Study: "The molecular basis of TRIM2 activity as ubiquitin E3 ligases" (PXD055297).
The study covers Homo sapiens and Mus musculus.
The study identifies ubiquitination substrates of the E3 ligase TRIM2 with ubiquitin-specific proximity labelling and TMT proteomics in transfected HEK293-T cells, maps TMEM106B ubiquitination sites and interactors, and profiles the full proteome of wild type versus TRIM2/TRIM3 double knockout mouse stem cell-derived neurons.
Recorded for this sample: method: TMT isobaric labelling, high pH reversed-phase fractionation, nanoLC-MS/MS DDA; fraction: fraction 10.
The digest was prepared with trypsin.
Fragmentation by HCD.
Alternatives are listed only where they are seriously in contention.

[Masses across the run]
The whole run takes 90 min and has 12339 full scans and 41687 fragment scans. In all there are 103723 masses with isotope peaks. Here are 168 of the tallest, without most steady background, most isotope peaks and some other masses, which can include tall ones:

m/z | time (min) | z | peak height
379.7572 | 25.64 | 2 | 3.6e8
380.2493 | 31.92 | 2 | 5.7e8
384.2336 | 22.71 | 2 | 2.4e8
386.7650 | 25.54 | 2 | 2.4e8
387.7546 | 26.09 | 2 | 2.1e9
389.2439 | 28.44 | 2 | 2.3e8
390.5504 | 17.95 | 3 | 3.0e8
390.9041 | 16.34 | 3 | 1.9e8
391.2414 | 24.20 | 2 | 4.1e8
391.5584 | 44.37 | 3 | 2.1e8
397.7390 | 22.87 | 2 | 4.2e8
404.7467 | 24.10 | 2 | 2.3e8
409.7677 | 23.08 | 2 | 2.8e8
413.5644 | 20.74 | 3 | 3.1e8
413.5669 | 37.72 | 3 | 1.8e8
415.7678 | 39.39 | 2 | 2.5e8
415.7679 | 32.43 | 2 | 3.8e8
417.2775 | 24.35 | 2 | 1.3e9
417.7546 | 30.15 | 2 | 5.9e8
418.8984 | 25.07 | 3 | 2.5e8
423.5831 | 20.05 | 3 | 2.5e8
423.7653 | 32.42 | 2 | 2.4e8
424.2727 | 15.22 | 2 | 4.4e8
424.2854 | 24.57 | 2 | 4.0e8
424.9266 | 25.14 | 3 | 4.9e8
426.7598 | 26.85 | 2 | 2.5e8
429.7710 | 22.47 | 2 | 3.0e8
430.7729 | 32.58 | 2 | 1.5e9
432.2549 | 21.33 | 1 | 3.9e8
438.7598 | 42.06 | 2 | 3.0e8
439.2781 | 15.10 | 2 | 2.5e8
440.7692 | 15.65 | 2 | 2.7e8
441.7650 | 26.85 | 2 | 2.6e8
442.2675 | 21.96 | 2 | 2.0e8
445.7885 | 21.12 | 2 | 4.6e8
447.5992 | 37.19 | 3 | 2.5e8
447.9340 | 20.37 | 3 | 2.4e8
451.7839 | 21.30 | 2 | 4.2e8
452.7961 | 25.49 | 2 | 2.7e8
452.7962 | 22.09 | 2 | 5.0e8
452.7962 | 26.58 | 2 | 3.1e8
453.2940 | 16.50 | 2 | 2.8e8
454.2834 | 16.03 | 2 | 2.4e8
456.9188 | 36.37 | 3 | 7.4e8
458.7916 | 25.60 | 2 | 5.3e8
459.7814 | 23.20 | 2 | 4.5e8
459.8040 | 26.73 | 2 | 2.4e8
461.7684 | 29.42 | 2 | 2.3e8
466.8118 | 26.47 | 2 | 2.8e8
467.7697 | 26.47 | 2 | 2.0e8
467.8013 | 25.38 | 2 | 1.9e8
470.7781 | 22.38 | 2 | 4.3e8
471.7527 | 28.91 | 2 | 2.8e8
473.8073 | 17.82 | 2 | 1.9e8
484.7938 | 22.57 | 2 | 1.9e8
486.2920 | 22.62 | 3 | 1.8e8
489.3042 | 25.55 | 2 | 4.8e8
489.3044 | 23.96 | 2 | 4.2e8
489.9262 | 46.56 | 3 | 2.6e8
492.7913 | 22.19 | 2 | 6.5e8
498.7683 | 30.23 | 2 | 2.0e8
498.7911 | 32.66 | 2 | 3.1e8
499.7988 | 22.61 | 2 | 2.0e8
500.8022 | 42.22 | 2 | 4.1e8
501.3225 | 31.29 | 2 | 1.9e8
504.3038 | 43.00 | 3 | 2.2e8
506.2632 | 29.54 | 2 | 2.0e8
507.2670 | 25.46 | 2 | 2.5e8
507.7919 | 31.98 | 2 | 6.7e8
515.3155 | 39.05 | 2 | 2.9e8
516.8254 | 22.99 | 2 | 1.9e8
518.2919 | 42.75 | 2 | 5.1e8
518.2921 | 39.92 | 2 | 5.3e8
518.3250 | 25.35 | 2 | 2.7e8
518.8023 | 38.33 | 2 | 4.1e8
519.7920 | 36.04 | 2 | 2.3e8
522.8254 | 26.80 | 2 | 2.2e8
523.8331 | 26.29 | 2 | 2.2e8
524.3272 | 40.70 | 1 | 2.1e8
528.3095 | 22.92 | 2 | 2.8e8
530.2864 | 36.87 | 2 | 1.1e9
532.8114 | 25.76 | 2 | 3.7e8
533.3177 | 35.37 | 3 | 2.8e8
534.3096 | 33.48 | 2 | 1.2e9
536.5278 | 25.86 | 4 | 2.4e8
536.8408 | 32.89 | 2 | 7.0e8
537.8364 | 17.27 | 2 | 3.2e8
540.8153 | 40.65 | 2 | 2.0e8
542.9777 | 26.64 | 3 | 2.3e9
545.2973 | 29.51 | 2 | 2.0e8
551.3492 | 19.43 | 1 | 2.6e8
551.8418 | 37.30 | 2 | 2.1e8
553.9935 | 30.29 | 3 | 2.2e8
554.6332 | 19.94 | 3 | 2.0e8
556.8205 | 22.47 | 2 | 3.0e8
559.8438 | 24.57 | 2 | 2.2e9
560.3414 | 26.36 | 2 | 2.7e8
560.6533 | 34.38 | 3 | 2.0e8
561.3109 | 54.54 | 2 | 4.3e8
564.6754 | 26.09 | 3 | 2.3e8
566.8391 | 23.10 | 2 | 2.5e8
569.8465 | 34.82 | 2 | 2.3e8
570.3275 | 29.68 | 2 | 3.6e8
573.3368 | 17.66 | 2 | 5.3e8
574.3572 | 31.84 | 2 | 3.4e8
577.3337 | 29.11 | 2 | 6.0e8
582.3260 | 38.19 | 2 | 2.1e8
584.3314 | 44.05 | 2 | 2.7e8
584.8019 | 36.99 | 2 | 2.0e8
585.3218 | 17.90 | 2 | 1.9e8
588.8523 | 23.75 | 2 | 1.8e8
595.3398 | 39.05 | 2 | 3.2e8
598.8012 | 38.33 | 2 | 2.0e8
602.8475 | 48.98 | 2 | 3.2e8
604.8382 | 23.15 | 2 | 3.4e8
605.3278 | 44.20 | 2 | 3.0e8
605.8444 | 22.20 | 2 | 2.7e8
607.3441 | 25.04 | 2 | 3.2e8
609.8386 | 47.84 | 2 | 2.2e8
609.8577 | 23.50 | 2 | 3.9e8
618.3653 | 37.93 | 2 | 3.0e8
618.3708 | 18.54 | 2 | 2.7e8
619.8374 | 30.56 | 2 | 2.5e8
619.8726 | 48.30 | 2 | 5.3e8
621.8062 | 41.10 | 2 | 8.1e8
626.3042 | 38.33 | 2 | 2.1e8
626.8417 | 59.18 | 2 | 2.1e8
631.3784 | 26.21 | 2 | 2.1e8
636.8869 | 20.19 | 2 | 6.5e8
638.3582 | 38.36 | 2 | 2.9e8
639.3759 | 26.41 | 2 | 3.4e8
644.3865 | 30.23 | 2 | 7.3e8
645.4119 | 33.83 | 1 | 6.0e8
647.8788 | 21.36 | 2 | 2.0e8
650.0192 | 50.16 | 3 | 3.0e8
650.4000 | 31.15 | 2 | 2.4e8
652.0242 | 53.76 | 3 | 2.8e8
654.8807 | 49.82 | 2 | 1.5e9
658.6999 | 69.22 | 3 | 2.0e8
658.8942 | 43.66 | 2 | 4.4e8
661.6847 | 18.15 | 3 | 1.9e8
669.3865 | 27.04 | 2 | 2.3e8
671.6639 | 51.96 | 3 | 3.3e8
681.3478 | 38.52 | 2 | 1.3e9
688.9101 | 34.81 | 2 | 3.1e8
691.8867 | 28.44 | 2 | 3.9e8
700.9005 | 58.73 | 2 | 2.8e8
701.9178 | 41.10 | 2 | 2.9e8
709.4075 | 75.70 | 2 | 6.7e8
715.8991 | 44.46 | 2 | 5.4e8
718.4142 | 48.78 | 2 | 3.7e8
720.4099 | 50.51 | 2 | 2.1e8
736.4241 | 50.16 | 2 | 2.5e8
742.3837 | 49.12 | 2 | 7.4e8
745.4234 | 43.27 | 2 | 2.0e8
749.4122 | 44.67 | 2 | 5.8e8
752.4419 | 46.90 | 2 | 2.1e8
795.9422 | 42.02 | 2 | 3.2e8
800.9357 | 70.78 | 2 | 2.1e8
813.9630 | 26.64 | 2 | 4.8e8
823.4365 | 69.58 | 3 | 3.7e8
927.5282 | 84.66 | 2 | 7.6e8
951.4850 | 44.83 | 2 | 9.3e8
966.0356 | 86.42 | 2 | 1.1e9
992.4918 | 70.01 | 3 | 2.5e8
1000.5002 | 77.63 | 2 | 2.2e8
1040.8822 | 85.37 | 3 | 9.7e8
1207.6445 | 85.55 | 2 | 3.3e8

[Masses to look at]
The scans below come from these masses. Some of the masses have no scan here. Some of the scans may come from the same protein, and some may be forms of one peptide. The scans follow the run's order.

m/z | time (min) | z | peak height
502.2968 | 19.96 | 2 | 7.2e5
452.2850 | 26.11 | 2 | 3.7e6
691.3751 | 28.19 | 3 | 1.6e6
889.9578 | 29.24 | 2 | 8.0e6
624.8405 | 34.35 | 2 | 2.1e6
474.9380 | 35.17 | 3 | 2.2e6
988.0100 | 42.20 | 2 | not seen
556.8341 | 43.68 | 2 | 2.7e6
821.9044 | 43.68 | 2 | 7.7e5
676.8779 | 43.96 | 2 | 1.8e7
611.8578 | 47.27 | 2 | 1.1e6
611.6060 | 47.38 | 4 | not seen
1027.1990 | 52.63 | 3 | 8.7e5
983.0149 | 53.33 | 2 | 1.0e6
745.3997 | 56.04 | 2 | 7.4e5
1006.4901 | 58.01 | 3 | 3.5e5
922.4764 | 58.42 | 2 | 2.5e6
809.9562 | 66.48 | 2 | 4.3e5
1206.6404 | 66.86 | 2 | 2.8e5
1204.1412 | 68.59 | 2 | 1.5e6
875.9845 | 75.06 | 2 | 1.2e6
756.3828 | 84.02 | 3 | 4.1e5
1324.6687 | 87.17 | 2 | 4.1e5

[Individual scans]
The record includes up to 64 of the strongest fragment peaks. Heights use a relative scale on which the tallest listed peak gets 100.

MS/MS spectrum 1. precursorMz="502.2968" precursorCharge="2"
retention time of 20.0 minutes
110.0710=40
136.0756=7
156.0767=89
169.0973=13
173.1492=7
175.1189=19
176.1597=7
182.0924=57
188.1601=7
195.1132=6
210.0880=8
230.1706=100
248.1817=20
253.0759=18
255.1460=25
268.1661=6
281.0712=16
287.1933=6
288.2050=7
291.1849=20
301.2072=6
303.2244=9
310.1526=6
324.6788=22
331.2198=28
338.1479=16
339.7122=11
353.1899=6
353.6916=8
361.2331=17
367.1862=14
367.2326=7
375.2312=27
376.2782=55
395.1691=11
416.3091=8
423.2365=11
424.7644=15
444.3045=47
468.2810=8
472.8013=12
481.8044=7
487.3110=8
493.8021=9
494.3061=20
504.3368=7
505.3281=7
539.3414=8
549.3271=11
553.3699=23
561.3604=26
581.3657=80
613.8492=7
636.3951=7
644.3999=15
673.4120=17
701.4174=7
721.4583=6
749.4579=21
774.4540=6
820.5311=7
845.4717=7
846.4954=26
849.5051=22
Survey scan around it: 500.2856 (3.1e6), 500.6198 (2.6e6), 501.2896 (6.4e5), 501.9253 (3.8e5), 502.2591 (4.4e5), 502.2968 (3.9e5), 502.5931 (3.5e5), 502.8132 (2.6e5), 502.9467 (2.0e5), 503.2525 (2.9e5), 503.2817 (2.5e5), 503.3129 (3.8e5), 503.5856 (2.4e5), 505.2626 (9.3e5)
ID: (+229.16)-TLHPAVH (very strong)
Source protein: Bifunctional purine biosynthesis protein ATIC (Atic, Q9CWJ9)
Peak assignments: 156.0767 is y1, 255.1460 is y2, 423.2365 is y4, 331.2198 is b1, 444.3045 is b2, 581.3657 is b3, 339.7122 is b4++, 749.4579 is b5, 375.2312 is b5++, 424.7644 is b6++, 303.2244 is a1, 416.3091 is a2, 553.3699 is a3, 721.4583 is a5, 268.1661 is PAV internal, 110.0710 is Imm-H, 230.1706 is tag ion

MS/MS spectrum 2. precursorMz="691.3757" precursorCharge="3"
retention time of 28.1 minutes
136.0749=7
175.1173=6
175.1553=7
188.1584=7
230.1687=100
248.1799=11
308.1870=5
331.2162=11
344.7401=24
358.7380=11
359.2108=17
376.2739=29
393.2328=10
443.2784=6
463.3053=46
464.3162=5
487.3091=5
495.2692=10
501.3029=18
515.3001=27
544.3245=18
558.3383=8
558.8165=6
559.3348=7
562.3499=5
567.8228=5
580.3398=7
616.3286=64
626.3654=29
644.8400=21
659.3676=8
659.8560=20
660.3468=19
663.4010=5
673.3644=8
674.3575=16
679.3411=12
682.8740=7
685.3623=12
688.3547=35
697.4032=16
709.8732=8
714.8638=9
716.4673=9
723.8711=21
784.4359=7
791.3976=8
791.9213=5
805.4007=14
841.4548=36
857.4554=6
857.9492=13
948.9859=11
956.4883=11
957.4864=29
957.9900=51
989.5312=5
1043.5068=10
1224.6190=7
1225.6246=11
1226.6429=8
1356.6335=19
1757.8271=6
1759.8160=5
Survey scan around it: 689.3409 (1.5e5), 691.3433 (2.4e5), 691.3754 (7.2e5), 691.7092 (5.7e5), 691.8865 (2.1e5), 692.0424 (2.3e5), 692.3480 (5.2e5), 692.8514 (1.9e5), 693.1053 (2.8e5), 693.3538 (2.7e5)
ID: (+229.16)-EK(+229.16)PSESDGSAYSK(+229.16) (very strong)
Source protein: NK-tumor recognition protein (Nktr, P30415)
Peak assignments: 376.2739 is y1, 463.3053 is y2, 626.3654 is y3, 697.4032 is y4, 784.4359 is y5, 841.4548 is y6, 956.4883 is y7, 1043.5068 is y8, 1356.6335 is y11, 857.4554 is y12++, 359.2108 is b1, 716.4673 is b2, 358.7380 is b2++, 515.3001 is b5++, 558.8165 is b6++, 616.3286 is b7++, 644.8400 is b8++, 688.3547 is b9++, 723.8711 is b10++, 805.4007 is b11++, 714.8638 is b10-H2O++, 331.2162 is a1, 685.3623 is precursor-H2O+++, 136.0749 is Imm-Y, 230.1687 is tag ion

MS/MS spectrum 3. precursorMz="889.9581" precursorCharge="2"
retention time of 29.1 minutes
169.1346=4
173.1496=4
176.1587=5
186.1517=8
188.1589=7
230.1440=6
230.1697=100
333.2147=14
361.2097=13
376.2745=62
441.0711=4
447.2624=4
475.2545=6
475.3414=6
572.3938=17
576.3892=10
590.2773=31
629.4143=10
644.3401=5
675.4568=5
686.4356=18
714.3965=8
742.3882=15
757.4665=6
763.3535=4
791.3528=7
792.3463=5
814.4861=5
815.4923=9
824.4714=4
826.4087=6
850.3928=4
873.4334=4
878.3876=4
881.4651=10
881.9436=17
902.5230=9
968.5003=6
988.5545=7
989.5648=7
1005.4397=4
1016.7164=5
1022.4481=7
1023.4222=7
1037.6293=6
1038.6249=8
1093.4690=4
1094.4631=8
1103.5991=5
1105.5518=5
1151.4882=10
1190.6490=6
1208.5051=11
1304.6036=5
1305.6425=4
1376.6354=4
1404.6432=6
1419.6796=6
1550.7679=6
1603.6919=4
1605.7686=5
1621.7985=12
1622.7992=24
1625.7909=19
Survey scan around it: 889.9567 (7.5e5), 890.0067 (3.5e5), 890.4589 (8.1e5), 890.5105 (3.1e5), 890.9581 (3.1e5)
ID: (+229.16)-MNDSNSSGAGGPVK(+229.16) (very strong)
Source protein: Ras-related protein Rab-8B (Rab8b, P61028)
Peak assignments: 376.2745 is y1, 475.3414 is y2, 572.3938 is y3, 629.4143 is y4, 686.4356 is y5, 757.4665 is y6, 814.4861 is y7, 988.5545 is y9, 361.2097 is b1, 475.2545 is b2, 590.2773 is b3, 791.3528 is b5, 878.3876 is b6, 1022.4481 is b8, 1093.4690 is b9, 333.2147 is a1, 447.2624 is a2, 763.3535 is a5, 850.3928 is a6, 230.1697 is tag ion, 989.5648 is y9 isotope

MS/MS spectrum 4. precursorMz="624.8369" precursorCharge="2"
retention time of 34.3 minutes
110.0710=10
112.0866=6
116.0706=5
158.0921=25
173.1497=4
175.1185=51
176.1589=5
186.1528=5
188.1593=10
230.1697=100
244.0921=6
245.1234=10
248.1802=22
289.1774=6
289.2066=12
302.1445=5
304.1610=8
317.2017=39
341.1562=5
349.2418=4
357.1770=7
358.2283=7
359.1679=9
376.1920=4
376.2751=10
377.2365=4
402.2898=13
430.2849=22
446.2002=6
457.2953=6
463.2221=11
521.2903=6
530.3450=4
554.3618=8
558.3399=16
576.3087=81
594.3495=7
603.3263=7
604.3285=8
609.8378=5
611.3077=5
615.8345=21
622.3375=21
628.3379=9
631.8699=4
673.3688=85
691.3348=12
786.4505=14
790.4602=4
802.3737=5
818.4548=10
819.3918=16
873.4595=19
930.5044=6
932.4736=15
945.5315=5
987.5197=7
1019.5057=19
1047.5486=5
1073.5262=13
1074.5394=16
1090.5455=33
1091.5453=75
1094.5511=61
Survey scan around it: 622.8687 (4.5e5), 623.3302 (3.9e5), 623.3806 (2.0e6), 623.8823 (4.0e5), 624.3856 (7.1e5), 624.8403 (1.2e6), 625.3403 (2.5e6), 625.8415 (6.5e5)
ID: (+229.16)-SIQDLSGGSR (strong)
Source protein: Serine/threonine-protein kinase A-Raf (Araf, P04627)
Peak assignments: 175.1185 is y1, 376.1920 is y4, 463.2221 is y5, 576.3087 is y6, 691.3348 is y7, 819.3918 is y8, 932.4736 is y9, 317.2017 is b1, 430.2849 is b2, 558.3399 is b3, 673.3688 is b4, 786.4505 is b5, 930.5044 is b7, 987.5197 is b8, 158.0921 is y1-NH3, 245.1234 is y2-NH3, 302.1445 is y3-NH3, 359.1679 is y4-NH3, 446.2002 is y5-NH3, 802.3737 is y8-NH3, 289.2066 is a1, 402.2898 is a2, 530.3450 is a3, 615.8345 is precursor-H2O++, 244.0921 is QD internal, 357.1770 is IQD internal, 112.0866 is Imm-R-NH3, 230.1697 is tag ion

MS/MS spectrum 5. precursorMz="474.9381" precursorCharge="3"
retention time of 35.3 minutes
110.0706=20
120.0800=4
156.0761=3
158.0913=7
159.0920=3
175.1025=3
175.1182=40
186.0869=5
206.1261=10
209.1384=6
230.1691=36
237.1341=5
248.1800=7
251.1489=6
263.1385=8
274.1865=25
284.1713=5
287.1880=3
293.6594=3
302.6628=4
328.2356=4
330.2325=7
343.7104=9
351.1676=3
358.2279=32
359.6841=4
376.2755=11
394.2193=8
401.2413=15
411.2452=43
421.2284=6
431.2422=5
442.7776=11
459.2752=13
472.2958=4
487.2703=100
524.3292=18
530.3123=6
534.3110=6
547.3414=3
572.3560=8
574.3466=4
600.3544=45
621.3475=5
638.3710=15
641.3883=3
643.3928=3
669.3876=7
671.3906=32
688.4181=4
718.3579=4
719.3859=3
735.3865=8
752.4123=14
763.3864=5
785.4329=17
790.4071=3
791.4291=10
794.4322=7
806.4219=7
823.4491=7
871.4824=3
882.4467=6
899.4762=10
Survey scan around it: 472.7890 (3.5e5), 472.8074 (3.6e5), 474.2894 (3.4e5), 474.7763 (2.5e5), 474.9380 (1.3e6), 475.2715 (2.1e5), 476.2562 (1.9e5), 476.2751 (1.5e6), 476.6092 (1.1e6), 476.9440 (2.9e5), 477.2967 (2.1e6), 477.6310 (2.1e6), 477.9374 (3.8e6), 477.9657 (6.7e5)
ID: (+229.16)-QELANNLHVR (very strong)
Source protein: RB1-inducible coiled-coil protein 1 (Rb1cc1, Q9ESK9)
Peak assignments: 175.1182 is y1, 274.1865 is y2, 411.2452 is y3, 206.1261 is y3++, 524.3292 is y4, 638.3710 is y5, 752.4123 is y6, 823.4491 is y7, 358.2279 is b1, 487.2703 is b2, 600.3544 is b3, 671.3906 is b4, 785.4329 is b5, 899.4762 is b6, 158.0913 is y1-NH3, 394.2193 is y3-NH3, 621.3475 is y5-NH3, 735.3865 is y6-NH3, 806.4219 is y7-NH3, 882.4467 is b6-NH3, 330.2325 is a1, 459.2752 is a2, 572.3560 is a3, 643.3928 is a4, 871.4824 is a6, 186.0869 is AN internal, 209.1384 is HV-CO internal, 237.1341 is HV internal, 251.1489 is LH internal, 110.0706 is Imm-H, 230.1691 is tag ion

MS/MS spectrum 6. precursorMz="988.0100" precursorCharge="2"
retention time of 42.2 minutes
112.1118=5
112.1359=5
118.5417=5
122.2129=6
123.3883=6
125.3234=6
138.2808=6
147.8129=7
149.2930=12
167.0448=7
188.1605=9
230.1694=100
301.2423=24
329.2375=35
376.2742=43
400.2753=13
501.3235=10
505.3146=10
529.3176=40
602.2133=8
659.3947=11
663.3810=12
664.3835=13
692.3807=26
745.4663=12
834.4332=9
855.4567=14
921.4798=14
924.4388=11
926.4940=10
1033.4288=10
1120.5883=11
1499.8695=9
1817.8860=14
ID: (+229.16)-VAEYYAQSGNSAEK(+229.16) (very strong)
Source protein: Acyl-CoA dehydrogenase family member 11 (Acad11, Q80XL6)
Peak assignments: 376.2742 is y1, 505.3146 is y2, 663.3810 is y4, 921.4798 is y7, 1120.5883 is y9, 329.2375 is b1, 400.2753 is b2, 529.3176 is b3, 692.3807 is b4, 855.4567 is b5, 926.4940 is b6, 301.2423 is a1, 501.3235 is a3, 664.3835 is a4, 230.1694 is tag ion

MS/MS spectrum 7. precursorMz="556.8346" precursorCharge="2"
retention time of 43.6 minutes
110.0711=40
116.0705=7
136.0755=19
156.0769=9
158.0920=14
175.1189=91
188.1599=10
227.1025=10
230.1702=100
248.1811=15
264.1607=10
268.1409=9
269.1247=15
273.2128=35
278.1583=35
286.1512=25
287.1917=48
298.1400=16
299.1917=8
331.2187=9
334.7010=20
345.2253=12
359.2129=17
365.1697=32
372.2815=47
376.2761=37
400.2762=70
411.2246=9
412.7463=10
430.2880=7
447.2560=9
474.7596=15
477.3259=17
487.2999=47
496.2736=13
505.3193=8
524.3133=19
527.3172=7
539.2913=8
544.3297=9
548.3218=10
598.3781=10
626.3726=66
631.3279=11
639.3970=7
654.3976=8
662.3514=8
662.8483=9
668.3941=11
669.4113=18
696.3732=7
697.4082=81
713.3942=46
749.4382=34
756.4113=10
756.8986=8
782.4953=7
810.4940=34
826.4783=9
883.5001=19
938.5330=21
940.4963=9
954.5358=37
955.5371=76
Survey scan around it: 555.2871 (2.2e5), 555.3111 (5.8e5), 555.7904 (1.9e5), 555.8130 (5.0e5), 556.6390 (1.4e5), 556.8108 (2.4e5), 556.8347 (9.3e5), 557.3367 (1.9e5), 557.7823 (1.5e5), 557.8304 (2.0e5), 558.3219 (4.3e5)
ID: (+229.16)-GLPEALQR (very strong)
Source protein: E3 ubiquitin-protein ligase HERC2 (Herc2, Q4U2R1)
Peak assignments: 175.1189 is y1, 487.2999 is y4, 713.3942 is y6, 826.4783 is y7, 287.1917 is b1, 400.2762 is b2, 626.3726 is b4, 697.4082 is b5, 810.4940 is b6, 158.0920 is y1-NH3, 286.1512 is y2-NH3, 696.3732 is y6-NH3, 372.2815 is a2, 598.3781 is a4, 669.4113 is a5, 782.4953 is a6, 548.3218 is precursor-NH3++, 227.1025 is PE internal, 298.1400 is PEA internal, 411.2246 is LPEA internal, 230.1702 is tag ion

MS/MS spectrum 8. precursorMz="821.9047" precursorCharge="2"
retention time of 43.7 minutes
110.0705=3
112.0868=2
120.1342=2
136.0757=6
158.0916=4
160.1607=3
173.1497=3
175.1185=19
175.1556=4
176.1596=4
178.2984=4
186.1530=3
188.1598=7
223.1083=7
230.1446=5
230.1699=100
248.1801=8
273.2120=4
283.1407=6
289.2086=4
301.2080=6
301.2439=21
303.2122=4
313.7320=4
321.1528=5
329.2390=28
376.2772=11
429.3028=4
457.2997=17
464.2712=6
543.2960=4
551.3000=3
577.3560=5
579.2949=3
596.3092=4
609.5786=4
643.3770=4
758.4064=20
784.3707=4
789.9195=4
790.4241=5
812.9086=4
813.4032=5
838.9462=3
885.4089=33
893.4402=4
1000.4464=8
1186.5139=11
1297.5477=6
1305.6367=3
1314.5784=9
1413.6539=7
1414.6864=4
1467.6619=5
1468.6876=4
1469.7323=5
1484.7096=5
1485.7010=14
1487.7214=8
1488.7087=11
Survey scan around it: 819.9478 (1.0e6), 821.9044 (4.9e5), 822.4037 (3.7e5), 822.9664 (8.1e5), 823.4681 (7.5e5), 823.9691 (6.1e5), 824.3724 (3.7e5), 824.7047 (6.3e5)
ID: (+229.16)-VQWDTGSTNSYR (very strong)
Source protein: E3 ubiquitin-protein ligase HERC2 (Herc2, Q4U2R1) (or a close relative)
Peak assignments: 175.1185 is y1, 784.3707 is y7, 885.4089 is y8, 1000.4464 is y9, 1186.5139 is y10, 1314.5784 is y11, 329.2390 is b1, 457.2997 is b2, 643.3770 is b3, 758.4064 is b4, 1305.6367 is b10, 1468.6876 is b11, 158.0916 is y1-NH3, 321.1528 is y2-NH3, 1297.5477 is y11-NH3, 301.2439 is a1, 429.3028 is a2, 812.9086 is precursor-H2O++, 813.4032 is precursor-NH3++, 112.0868 is Imm-R-NH3, 136.0757 is Imm-Y, 230.1699 is tag ion

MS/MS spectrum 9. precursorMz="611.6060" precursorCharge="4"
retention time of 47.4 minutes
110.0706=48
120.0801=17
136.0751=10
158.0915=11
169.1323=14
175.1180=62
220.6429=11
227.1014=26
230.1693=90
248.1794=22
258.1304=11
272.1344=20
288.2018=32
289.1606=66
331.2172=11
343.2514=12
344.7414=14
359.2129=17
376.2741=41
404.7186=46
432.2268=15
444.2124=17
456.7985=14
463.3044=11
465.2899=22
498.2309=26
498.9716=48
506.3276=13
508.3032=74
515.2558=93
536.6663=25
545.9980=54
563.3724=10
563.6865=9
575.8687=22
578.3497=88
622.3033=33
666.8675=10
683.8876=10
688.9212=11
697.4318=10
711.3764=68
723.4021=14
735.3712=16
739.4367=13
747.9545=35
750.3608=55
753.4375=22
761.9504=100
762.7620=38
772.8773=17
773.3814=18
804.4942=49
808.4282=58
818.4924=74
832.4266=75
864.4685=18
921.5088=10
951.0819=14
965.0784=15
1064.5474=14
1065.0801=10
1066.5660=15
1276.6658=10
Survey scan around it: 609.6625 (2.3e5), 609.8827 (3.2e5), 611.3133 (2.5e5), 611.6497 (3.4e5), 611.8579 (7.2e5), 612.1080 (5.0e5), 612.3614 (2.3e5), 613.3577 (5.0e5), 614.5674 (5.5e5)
ID: (+229.16)-EK(+229.16)PVVRPEEIPPVPENR (very strong)
Source protein: NK-tumor recognition protein (Nktr, P30415)
Peak assignments: 175.1180 is y1, 289.1606 is y2, 515.2558 is y4, 258.1304 is y4++, 711.3764 is y6, 808.4282 is y7, 404.7186 is y7++, 921.5088 is y8, 864.4685 is y15++, 359.2129 is b1, 456.7985 is b4++, 506.3276 is b5++, 697.4318 is b8++, 465.2899 is b8+++, 761.9504 is b9++, 508.3032 is b9+++, 818.4924 is b10++, 545.9980 is b10+++, 578.3497 is b11+++, 965.0784 is b13++, 158.0915 is y1-NH3, 272.1344 is y2-NH3, 498.2309 is y4-NH3, 575.8687 is b6-NH3++, 688.9212 is b8-NH3++, 753.4375 is b9-NH3++, 331.2172 is a1, 227.1014 is PE internal, 230.1693 is tag ion
Likely also present: (+229.16)-YNDQHIPGSPFTAR/3 at m/z 611.31, with 622.3033 is b3, 735.3712 is y7, 750.3608 is b4, 832.4266 is y8

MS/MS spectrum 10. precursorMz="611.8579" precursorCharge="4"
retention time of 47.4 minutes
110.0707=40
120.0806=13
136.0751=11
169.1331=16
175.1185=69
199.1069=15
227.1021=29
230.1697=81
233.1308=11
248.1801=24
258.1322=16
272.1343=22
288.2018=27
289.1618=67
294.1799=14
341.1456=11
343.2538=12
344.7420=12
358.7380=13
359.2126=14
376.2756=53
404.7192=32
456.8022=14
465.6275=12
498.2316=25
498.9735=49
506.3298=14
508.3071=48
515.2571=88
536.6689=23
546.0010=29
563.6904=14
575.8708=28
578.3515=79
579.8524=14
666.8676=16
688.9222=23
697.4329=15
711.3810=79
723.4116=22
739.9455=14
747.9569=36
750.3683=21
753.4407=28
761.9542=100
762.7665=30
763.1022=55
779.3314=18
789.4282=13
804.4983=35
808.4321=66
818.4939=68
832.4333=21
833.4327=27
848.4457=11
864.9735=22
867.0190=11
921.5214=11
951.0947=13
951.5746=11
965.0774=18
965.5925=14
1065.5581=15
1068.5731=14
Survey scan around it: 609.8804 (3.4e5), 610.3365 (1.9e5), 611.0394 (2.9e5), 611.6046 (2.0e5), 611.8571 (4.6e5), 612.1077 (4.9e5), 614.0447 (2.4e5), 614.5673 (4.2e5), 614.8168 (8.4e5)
ID: (+229.16)-EK(+229.16)PVVRPEEIPPVPENR isolated at M+1 (very strong)
Source protein: NK-tumor recognition protein (Nktr, P30415)
Peak assignments: 175.1185 is y1, 289.1618 is y2, 515.2571 is y4, 258.1322 is y4++, 711.3810 is y6, 808.4321 is y7, 404.7192 is y7++, 921.5214 is y8, 359.2126 is b1, 358.7380 is b2++, 456.8022 is b4++, 506.3298 is b5++, 697.4329 is b8++, 761.9542 is b9++, 508.3071 is b9+++, 818.4939 is b10++, 546.0010 is b10+++, 867.0190 is b11++, 578.3515 is b11+++, 965.0774 is b13++, 272.1343 is y2-NH3, 498.2316 is y4-NH3, 575.8708 is b6-NH3++, 688.9222 is b8-NH3++, 753.4407 is b9-NH3++, 199.1069 is PE-CO internal, 227.1021 is PE internal, 294.1799 is PPV internal, 341.1456 is PEN internal, 230.1697 is tag ion

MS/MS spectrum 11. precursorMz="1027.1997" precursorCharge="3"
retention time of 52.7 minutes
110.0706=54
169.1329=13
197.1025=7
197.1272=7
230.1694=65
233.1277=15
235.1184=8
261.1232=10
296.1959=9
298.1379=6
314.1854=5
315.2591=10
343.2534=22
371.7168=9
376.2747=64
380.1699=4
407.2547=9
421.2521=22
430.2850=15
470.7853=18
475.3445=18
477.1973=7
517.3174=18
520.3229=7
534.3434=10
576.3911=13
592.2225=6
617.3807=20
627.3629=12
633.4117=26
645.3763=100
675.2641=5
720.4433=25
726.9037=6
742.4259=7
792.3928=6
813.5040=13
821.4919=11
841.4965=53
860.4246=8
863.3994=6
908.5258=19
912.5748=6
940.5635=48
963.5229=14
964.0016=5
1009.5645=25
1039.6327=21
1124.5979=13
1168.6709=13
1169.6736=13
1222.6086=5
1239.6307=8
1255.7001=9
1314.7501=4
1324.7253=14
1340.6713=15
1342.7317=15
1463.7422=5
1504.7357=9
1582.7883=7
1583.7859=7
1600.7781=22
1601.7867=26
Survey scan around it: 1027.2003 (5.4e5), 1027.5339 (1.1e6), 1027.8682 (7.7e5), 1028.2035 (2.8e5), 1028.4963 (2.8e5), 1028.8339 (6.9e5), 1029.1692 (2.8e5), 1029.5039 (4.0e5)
ID: (+229.16)-LSSQPVVVESSHPYTDDTSTSGTVK(+229.16) (very strong)
Source protein: E3 ubiquitin-protein ligase HERC2 (Herc2, Q4U2R1)
Peak assignments: 376.2747 is y1, 475.3445 is y2, 576.3911 is y3, 633.4117 is y4, 720.4433 is y5, 821.4919 is y6, 908.5258 is y7, 1009.5645 is y8, 1124.5979 is y9, 1239.6307 is y10, 1340.6713 is y11, 1600.7781 is y13, 343.2534 is b1, 430.2850 is b2, 517.3174 is b3, 645.3763 is b4, 742.4259 is b5, 841.4965 is b6, 940.5635 is b7, 1039.6327 is b8, 1168.6709 is b9, 1255.7001 is b10, 1342.7317 is b11, 1582.7883 is y13-H2O, 860.4246 is y14-H2O++, 627.3629 is b4-H2O, 1324.7253 is b11-H2O, 315.2591 is a1, 617.3807 is a4, 813.5040 is a6, 912.5748 is a7, 1314.7501 is a11, 169.1329 is PV-CO internal, 197.1272 is PV internal, 233.1277 is PY-CO internal, 235.1184 is HP internal, 261.1232 is PY internal, 296.1959 is PVV internal, 477.1973 is PYTD internal, 592.2225 is PYTDD internal, 110.0706 is Imm-H, 230.1694 is tag ion, 1169.6736 is b9 isotope, 1583.7859 is y13-H2O isotope, 1601.7867 is y13 isotope

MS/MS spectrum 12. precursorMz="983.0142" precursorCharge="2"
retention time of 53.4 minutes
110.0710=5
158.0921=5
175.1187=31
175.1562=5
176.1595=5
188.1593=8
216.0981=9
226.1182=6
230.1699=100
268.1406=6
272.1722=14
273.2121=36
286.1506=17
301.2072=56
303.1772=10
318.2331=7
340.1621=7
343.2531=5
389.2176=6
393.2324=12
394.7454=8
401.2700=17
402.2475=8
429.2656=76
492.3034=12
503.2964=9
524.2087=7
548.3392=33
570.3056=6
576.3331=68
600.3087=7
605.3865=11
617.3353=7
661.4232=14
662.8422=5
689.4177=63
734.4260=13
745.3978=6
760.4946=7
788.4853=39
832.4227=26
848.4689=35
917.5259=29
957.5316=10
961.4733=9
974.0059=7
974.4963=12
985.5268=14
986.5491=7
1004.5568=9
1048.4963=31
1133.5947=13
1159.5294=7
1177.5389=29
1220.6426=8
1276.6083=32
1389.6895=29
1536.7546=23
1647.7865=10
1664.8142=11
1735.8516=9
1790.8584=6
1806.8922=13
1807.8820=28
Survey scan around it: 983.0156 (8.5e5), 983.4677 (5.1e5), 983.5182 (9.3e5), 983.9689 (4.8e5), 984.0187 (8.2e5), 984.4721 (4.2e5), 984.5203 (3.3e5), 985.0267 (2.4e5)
ID: (+229.16)-AQFLVESESQNTVQR (very strong)
Source protein: DNA excision repair protein ERCC-6-like (Ercc6l, Q8BHK9)
Peak assignments: 175.1187 is y1, 303.1772 is y2, 402.2475 is y3, 503.2964 is y4, 617.3353 is y5, 745.3978 is y6, 832.4227 is y7, 961.4733 is y8, 1048.4963 is y9, 1177.5389 is y10, 1276.6083 is y11, 1389.6895 is y12, 1536.7546 is y13, 1664.8142 is y14, 301.2072 is b1, 429.2656 is b2, 576.3331 is b3, 689.4177 is b4, 788.4853 is b5, 917.5259 is b6, 1004.5568 is b7, 1133.5947 is b8, 1220.6426 is b9, 158.0921 is y1-NH3, 286.1506 is y2-NH3, 600.3087 is y5-NH3, 1159.5294 is y10-H2O, 1647.7865 is y14-NH3, 986.5491 is b7-H2O, 273.2121 is a1, 401.2700 is a2, 548.3392 is a3, 661.4232 is a4, 760.4946 is a5, 974.0059 is precursor-H2O++, 974.4963 is precursor-NH3++, 216.0981 is SQ internal, 389.2176 is QFL internal, 230.1699 is tag ion

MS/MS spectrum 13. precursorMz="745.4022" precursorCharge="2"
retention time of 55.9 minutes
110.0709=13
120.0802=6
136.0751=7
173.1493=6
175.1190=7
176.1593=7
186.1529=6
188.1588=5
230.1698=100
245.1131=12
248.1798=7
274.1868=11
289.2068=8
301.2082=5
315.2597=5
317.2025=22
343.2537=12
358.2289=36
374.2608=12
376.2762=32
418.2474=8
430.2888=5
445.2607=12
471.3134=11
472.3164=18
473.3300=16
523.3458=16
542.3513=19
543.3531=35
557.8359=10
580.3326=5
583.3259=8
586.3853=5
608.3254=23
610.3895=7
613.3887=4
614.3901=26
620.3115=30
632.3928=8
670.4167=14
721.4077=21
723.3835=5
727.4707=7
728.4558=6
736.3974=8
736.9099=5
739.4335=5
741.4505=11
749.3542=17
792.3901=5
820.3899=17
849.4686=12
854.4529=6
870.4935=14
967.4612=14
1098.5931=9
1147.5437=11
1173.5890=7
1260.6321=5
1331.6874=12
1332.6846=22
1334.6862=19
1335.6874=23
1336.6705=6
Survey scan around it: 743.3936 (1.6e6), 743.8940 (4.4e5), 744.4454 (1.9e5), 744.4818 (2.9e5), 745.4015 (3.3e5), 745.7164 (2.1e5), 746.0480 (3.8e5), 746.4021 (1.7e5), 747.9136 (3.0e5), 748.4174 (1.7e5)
ID: (+229.16)-STSDEAFFK(+229.16) (very strong)
Source protein: Sal-like protein 1 (Sall1, Q9ER74)
Peak assignments: 376.2762 is y1, 523.3458 is y2, 670.4167 is y3, 741.4505 is y4, 870.4935 is y5, 1173.5890 is y8, 317.2025 is b1, 418.2474 is b2, 620.3115 is b4, 749.3542 is b5, 820.3899 is b6, 967.4612 is b7, 289.2068 is a1, 792.3901 is a6, 736.3974 is precursor-H2O++, 120.0802 is Imm-F, 230.1698 is tag ion

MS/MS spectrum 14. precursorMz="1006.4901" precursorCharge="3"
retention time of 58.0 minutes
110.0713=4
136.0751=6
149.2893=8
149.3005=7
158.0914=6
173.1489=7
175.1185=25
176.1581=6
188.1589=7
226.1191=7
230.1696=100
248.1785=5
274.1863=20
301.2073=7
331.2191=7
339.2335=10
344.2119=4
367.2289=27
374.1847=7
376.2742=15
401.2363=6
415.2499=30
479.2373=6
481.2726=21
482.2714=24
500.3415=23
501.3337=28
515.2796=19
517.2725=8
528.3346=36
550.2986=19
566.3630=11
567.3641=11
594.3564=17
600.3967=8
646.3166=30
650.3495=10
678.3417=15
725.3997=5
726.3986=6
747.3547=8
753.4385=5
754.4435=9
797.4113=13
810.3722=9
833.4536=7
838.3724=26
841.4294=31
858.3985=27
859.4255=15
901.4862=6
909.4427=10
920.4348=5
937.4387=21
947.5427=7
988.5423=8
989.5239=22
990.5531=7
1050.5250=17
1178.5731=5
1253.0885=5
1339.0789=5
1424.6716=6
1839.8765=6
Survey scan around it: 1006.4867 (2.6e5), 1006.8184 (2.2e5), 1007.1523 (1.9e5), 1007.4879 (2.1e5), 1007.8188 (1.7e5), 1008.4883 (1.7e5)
ID: (+229.16)-NGNYC(+57.02)VLQMDQSYK(+229.16)PDENEVR (very strong)
Source protein: Bifunctional purine biosynthesis protein ATIC (Atic, Q9CWJ9)
Peak assignments: 175.1185 is y1, 274.1863 is y2, 517.2725 is y4, 646.3166 is y5, 858.3985 is y7, 797.4113 is y11++, 1839.8765 is y13, 920.4348 is y13++, 344.2119 is b1, 401.2363 is b2, 515.2796 is b3, 678.3417 is b4, 838.3724 is b5, 937.4387 is b6, 1050.5250 is b7, 1178.5731 is b8, 1424.6716 is b10, 158.0914 is y1-NH3, 650.3495 is a4, 810.3722 is a5, 909.4427 is a6, 136.0751 is Imm-Y, 230.1696 is tag ion

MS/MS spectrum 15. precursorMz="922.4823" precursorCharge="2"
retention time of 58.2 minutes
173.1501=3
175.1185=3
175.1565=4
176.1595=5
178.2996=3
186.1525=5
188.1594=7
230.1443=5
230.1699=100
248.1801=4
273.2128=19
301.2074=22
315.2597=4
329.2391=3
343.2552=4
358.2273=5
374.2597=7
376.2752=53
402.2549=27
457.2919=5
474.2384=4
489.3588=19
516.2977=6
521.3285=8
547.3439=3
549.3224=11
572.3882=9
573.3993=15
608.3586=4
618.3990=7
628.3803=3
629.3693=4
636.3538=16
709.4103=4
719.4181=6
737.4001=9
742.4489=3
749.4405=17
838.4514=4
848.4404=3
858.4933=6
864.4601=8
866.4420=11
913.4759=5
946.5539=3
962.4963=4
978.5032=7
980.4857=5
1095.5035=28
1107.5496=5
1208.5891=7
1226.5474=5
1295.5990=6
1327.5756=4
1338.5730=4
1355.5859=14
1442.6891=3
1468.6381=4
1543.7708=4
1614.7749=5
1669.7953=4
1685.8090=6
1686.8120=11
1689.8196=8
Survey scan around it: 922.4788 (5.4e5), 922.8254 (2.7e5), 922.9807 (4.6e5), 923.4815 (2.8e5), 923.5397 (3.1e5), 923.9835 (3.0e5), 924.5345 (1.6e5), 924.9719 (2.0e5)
ID: (+229.16)-ATFSTENDMEIK(+229.16) (very strong)
Source protein: RB1-inducible coiled-coil protein 1 (Rb1cc1, Q9ESK9)
Peak assignments: 376.2752 is y1, 489.3588 is y2, 618.3990 is y3, 749.4405 is y4, 864.4601 is y5, 978.5032 is y6, 1107.5496 is y7, 1208.5891 is y8, 1442.6891 is y10, 1543.7708 is y11, 301.2074 is b1, 402.2549 is b2, 549.3224 is b3, 636.3538 is b4, 737.4001 is b5, 866.4420 is b6, 980.4857 is b7, 1095.5035 is b8, 1226.5474 is b9, 1355.5859 is b10, 848.4404 is b6-H2O, 1338.5730 is b10-NH3, 273.2128 is a1, 374.2597 is a2, 521.3285 is a3, 608.3586 is a4, 709.4103 is a5, 838.4514 is a6, 913.4759 is precursor-H2O++, 230.1699 is tag ion

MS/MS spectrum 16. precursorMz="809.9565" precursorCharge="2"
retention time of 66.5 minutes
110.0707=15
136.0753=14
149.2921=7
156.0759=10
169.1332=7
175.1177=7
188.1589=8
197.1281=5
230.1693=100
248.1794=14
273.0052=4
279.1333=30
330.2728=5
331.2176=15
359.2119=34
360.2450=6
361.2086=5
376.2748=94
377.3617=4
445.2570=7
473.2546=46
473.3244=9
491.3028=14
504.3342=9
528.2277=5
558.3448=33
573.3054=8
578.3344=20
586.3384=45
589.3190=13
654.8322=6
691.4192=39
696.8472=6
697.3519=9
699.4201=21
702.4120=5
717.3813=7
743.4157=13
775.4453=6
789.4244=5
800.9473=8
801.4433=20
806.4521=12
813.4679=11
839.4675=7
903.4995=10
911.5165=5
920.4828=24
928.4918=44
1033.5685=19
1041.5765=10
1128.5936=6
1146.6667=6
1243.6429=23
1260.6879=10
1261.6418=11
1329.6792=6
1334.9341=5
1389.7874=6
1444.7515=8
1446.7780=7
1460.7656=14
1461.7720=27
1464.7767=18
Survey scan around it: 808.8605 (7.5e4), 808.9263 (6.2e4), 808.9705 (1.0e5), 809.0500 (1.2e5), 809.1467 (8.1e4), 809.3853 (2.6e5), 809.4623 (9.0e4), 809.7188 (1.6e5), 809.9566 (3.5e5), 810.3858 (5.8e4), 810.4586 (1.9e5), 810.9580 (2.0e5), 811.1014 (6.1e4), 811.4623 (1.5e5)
ID: (+229.16)-ENIINDLSDK(+229.16) (very strong)
Source protein: RB1-inducible coiled-coil protein 1 (Rb1cc1, Q9ESK9)
Peak assignments: 376.2748 is y1, 491.3028 is y2, 578.3344 is y3, 691.4192 is y4, 806.4521 is y5, 920.4828 is y6, 1033.5685 is y7, 1146.6667 is y8, 1260.6879 is y9, 359.2119 is b1, 473.2546 is b2, 586.3384 is b3, 699.4201 is b4, 813.4679 is b5, 928.4918 is b6, 1041.5765 is b7, 1128.5936 is b8, 1243.6429 is b9, 789.4244 is y5-NH3, 331.2176 is a1, 445.2570 is a2, 558.3448 is a3, 800.9473 is precursor-H2O++, 801.4433 is precursor-NH3++, 230.1693 is tag ion

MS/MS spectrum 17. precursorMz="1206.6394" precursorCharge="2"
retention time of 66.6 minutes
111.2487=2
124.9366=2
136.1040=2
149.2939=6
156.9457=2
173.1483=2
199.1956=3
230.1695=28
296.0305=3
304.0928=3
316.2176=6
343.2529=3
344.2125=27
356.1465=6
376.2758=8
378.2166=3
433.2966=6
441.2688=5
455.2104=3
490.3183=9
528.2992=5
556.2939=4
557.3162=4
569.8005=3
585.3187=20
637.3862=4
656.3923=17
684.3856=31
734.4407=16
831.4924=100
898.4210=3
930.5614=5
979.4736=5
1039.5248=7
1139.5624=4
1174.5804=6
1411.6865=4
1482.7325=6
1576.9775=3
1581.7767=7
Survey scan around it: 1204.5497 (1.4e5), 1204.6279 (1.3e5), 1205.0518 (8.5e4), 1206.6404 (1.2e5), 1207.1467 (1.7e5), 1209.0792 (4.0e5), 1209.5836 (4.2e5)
ID: (+229.16)-NPSGVPEEVEGSAVPPFGGK(+229.16) (very strong)
Source protein: Sal-like protein 1 (Sall1, Q9ER74)
Peak assignments: 376.2758 is y1, 433.2966 is y2, 490.3183 is y3, 637.3862 is y4, 734.4407 is y5, 831.4924 is y6, 930.5614 is y7, 344.2125 is b1, 441.2688 is b2, 528.2992 is b3, 585.3187 is b4, 684.3856 is b5, 1039.5248 is b8, 1411.6865 is b12, 1482.7325 is b13, 316.2176 is a1, 656.3923 is a5, 356.1465 is PEE internal, 455.2104 is VPEE internal, 230.1695 is tag ion

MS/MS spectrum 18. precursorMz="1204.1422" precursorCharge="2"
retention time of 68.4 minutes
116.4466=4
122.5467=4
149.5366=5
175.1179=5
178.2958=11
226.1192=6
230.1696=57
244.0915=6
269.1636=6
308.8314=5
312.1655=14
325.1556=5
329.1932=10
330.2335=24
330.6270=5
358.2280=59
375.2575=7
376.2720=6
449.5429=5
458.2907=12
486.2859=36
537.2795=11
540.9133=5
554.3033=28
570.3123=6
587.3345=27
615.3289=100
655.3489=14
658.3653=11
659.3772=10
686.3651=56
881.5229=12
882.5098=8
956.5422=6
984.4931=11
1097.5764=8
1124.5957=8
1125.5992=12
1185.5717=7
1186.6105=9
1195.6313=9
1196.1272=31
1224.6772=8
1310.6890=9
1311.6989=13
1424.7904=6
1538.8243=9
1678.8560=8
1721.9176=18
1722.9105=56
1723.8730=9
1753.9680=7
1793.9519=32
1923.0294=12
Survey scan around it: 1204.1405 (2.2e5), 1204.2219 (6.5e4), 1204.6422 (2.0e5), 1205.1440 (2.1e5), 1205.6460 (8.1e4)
ID: (+229.16)-QQEAPSNLSVNELLTPQGPR (very strong)
Source protein: a variant or close relative of Serine/threonine-protein kinase A-Raf (Araf, P04627)
Peak assignments: 175.1179 is y1, 329.1932 is y3, 554.3033 is y5, 655.3489 is y6, 881.5229 is y8, 1124.5957 is y10, 1721.9176 is y16, 358.2280 is b1, 486.2859 is b2, 615.3289 is b3, 686.3651 is b4, 984.4931 is b7, 1097.5764 is b8, 312.1655 is y3-NH3, 537.2795 is y5-NH3, 330.2335 is a1, 458.2907 is a2, 587.3345 is a3, 1195.6313 is precursor-NH3++, 226.1192 is PQ internal, 244.0915 is NE internal, 230.1696 is tag ion

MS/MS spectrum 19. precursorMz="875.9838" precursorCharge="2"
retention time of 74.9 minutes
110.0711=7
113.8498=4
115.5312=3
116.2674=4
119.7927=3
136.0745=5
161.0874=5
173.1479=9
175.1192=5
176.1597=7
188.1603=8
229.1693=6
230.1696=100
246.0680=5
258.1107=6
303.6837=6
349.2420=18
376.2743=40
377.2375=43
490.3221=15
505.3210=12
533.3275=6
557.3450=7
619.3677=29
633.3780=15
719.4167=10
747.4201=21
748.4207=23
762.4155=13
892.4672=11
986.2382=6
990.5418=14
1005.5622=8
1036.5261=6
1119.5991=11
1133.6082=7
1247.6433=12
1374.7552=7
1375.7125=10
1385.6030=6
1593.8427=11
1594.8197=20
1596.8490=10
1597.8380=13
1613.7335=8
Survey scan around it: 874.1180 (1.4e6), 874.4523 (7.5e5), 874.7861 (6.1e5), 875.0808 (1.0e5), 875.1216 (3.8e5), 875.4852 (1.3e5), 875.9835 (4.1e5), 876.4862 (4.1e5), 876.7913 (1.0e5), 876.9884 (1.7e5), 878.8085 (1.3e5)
ID: (+229.16)-FLEQLEEQEK(+229.16) (very strong)
Source protein: RB1-inducible coiled-coil protein 1 (Rb1cc1, Q9ESK9)
Peak assignments: 376.2743 is y1, 505.3210 is y2, 633.3780 is y3, 762.4155 is y4, 1374.7552 is y9, 377.2375 is b1, 490.3221 is b2, 619.3677 is b3, 747.4201 is b4, 1375.7125 is b9, 349.2420 is a1, 230.1696 is tag ion

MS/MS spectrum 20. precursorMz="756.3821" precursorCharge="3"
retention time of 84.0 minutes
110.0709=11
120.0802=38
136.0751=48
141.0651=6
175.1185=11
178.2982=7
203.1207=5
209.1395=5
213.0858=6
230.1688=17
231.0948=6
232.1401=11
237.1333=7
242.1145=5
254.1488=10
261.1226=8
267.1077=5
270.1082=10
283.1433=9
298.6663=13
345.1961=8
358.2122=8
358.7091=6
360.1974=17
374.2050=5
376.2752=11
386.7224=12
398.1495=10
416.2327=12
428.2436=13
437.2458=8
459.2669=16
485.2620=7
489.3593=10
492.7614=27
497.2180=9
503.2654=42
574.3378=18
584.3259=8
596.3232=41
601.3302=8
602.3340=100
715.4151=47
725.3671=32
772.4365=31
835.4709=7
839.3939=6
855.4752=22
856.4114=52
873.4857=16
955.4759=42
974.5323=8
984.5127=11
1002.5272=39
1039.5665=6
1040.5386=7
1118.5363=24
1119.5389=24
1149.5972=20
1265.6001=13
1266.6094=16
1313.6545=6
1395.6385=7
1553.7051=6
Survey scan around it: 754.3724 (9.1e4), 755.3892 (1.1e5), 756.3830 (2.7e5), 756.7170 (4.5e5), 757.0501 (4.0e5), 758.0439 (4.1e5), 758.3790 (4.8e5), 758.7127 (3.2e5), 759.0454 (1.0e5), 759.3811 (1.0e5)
ID: (+229.16)-DASVIGTEFYVMEHVQGR (very strong)
Source protein: Acyl-CoA dehydrogenase family member 11 (Acad11, Q80XL6)
Peak assignments: 175.1185 is y1, 232.1401 is y2, 360.1974 is y3, 459.2669 is y4, 596.3232 is y5, 298.6663 is y5++, 725.3671 is y6, 856.4114 is y7, 955.4759 is y8, 1118.5363 is y9, 1265.6001 is y10, 345.1961 is b1, 416.2327 is b2, 503.2654 is b3, 602.3340 is b4, 715.4151 is b5, 772.4365 is b6, 873.4857 is b7, 1002.5272 is b8, 1149.5972 is b9, 584.3259 is b4-H2O, 855.4752 is b7-H2O, 984.5127 is b8-H2O, 574.3378 is a4, 974.5323 is a8, 209.1395 is HV-CO internal, 213.0858 is TE-H2O internal, 231.0948 is TE internal, 237.1333 is HV internal, 267.1077 is EH internal, 398.1495 is MEH internal, 497.2180 is VMEH internal, 110.0709 is Imm-H, 120.0802 is Imm-F, 136.0751 is Imm-Y, 230.1688 is tag ion, 1119.5389 is y9 isotope, 1266.6094 is y10 isotope

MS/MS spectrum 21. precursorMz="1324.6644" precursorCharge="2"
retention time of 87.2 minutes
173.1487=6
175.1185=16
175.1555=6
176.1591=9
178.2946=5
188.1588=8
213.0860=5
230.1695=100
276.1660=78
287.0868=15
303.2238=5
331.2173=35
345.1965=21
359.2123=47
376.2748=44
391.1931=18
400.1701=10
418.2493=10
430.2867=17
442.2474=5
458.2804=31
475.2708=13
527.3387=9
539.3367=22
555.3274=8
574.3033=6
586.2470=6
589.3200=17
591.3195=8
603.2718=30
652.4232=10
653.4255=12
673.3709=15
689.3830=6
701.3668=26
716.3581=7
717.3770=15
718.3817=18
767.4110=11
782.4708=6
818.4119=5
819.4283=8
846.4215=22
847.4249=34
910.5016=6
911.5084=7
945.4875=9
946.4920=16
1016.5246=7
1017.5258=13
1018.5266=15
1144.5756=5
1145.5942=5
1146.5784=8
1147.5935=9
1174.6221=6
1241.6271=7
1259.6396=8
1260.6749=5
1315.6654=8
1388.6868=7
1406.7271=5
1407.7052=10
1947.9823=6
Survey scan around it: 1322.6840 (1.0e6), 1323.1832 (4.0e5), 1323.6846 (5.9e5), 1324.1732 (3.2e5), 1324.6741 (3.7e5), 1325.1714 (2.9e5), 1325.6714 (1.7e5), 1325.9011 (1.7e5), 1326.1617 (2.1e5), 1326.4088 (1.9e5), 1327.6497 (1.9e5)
ID: (+229.16)-TSGPEPQSLDEFTSLLIPDDTR isolated at M+1 (strong)
Source protein: E3 ubiquitin-protein ligase HERC2 (Herc2, Q4U2R1)
Peak assignments: 175.1185 is y1, 276.1660 is y2, 391.1931 is y3, 603.2718 is y5, 716.3581 is y6, 1406.7271 is y12, 331.2173 is b1, 418.2493 is b2, 475.2708 is b3, 701.3668 is b5, 1241.6271 is b10, 586.2470 is y5-NH3, 303.2238 is a1, 673.3709 is a5, 1315.6654 is precursor-NH3++, 230.1695 is tag ion

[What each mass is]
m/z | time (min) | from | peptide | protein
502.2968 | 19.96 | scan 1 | (+229.16)-TLHPAVH | Atic
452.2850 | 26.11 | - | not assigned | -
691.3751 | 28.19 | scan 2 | (+229.16)-EK(+229.16)PSESDGSAYSK(+229.16) | Nktr
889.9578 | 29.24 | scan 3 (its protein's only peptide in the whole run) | (+229.16)-MNDSNSSGAGGPVK(+229.16) | Rab8b (rests on one peptide)
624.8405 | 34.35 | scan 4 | (+229.16)-SIQDLSGGSR | Araf
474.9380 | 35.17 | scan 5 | (+229.16)-QELANNLHVR | Rb1cc1
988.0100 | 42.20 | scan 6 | (+229.16)-VAEYYAQSGNSAEK(+229.16) | Acad11
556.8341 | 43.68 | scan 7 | (+229.16)-GLPEALQR | Herc2
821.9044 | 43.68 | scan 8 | (+229.16)-VQWDTGSTNSYR | Herc2 (or a close relative)
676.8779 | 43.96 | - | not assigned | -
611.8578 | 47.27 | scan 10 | (+229.16)-EK(+229.16)PVVRPEEIPPVPENR isolated at M+1 | Nktr
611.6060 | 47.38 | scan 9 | (+229.16)-EK(+229.16)PVVRPEEIPPVPENR | Nktr
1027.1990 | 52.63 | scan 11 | (+229.16)-LSSQPVVVESSHPYTDDTSTSGTVK(+229.16) | Herc2
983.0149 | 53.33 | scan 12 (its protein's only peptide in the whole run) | (+229.16)-AQFLVESESQNTVQR | Ercc6l (rests on one peptide)
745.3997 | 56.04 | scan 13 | (+229.16)-STSDEAFFK(+229.16) | Sall1
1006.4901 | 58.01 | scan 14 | (+229.16)-NGNYC(+57.02)VLQMDQSYK(+229.16)PDENEVR | Atic
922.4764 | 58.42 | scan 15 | (+229.16)-ATFSTENDMEIK(+229.16) | Rb1cc1
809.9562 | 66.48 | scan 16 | (+229.16)-ENIINDLSDK(+229.16) | Rb1cc1
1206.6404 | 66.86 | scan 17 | (+229.16)-NPSGVPEEVEGSAVPPFGGK(+229.16) | Sall1
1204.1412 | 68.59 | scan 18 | (+229.16)-QQEAPSNLSVNELLTPQGPR | a variant or close relative of Araf
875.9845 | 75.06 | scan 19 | (+229.16)-FLEQLEEQEK(+229.16) | Rb1cc1
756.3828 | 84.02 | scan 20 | (+229.16)-DASVIGTEFYVMEHVQGR | Acad11
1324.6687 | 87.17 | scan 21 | (+229.16)-TSGPEPQSLDEFTSLLIPDDTR isolated at M+1 | Herc2

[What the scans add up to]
- Scans 1 and 14: 2 peptides of Bifunctional purine biosynthesis protein ATIC (Atic, Q9CWJ9). These scans cover residues 67-73 and 359-379 of its 592 residues.
- Scans 2, 9 and 10: 2 peptides of NK-tumor recognition protein (Nktr, P30415). These scans cover residues 278-294 and 666-678 of its 1453 residues.
- Scans 4 and 18: 2 peptides of Serine/threonine-protein kinase A-Raf (Araf, P04627) or of its close relatives.
- Scans 5, 15, 16 and 19: 4 peptides of RB1-inducible coiled-coil protein 1 (Rb1cc1, Q9ESK9). These scans cover residues 90-101, 441-450, 1298-1307 and 1340-1349 of its 1588 residues.
- Scans 6 and 20: 2 peptides of Acyl-CoA dehydrogenase family member 11 (Acad11, Q80XL6). These scans cover residues 108-125 and 400-413 of its 779 residues.
- Scans 7, 8, 11 and 21: 4 peptides of E3 ubiquitin-protein ligase HERC2 (Herc2, Q4U2R1). These scans cover residues 1907-1918, 3528-3549, 3609-3633 and 3821-3828 of its 4836 residues. 1 of the peptides could also come from a close relative.
- Scans 13 and 17: 2 peptides of Sal-like protein 1 (Sall1, Q9ER74). These scans cover residues 441-449 and 605-624 of its 1322 residues.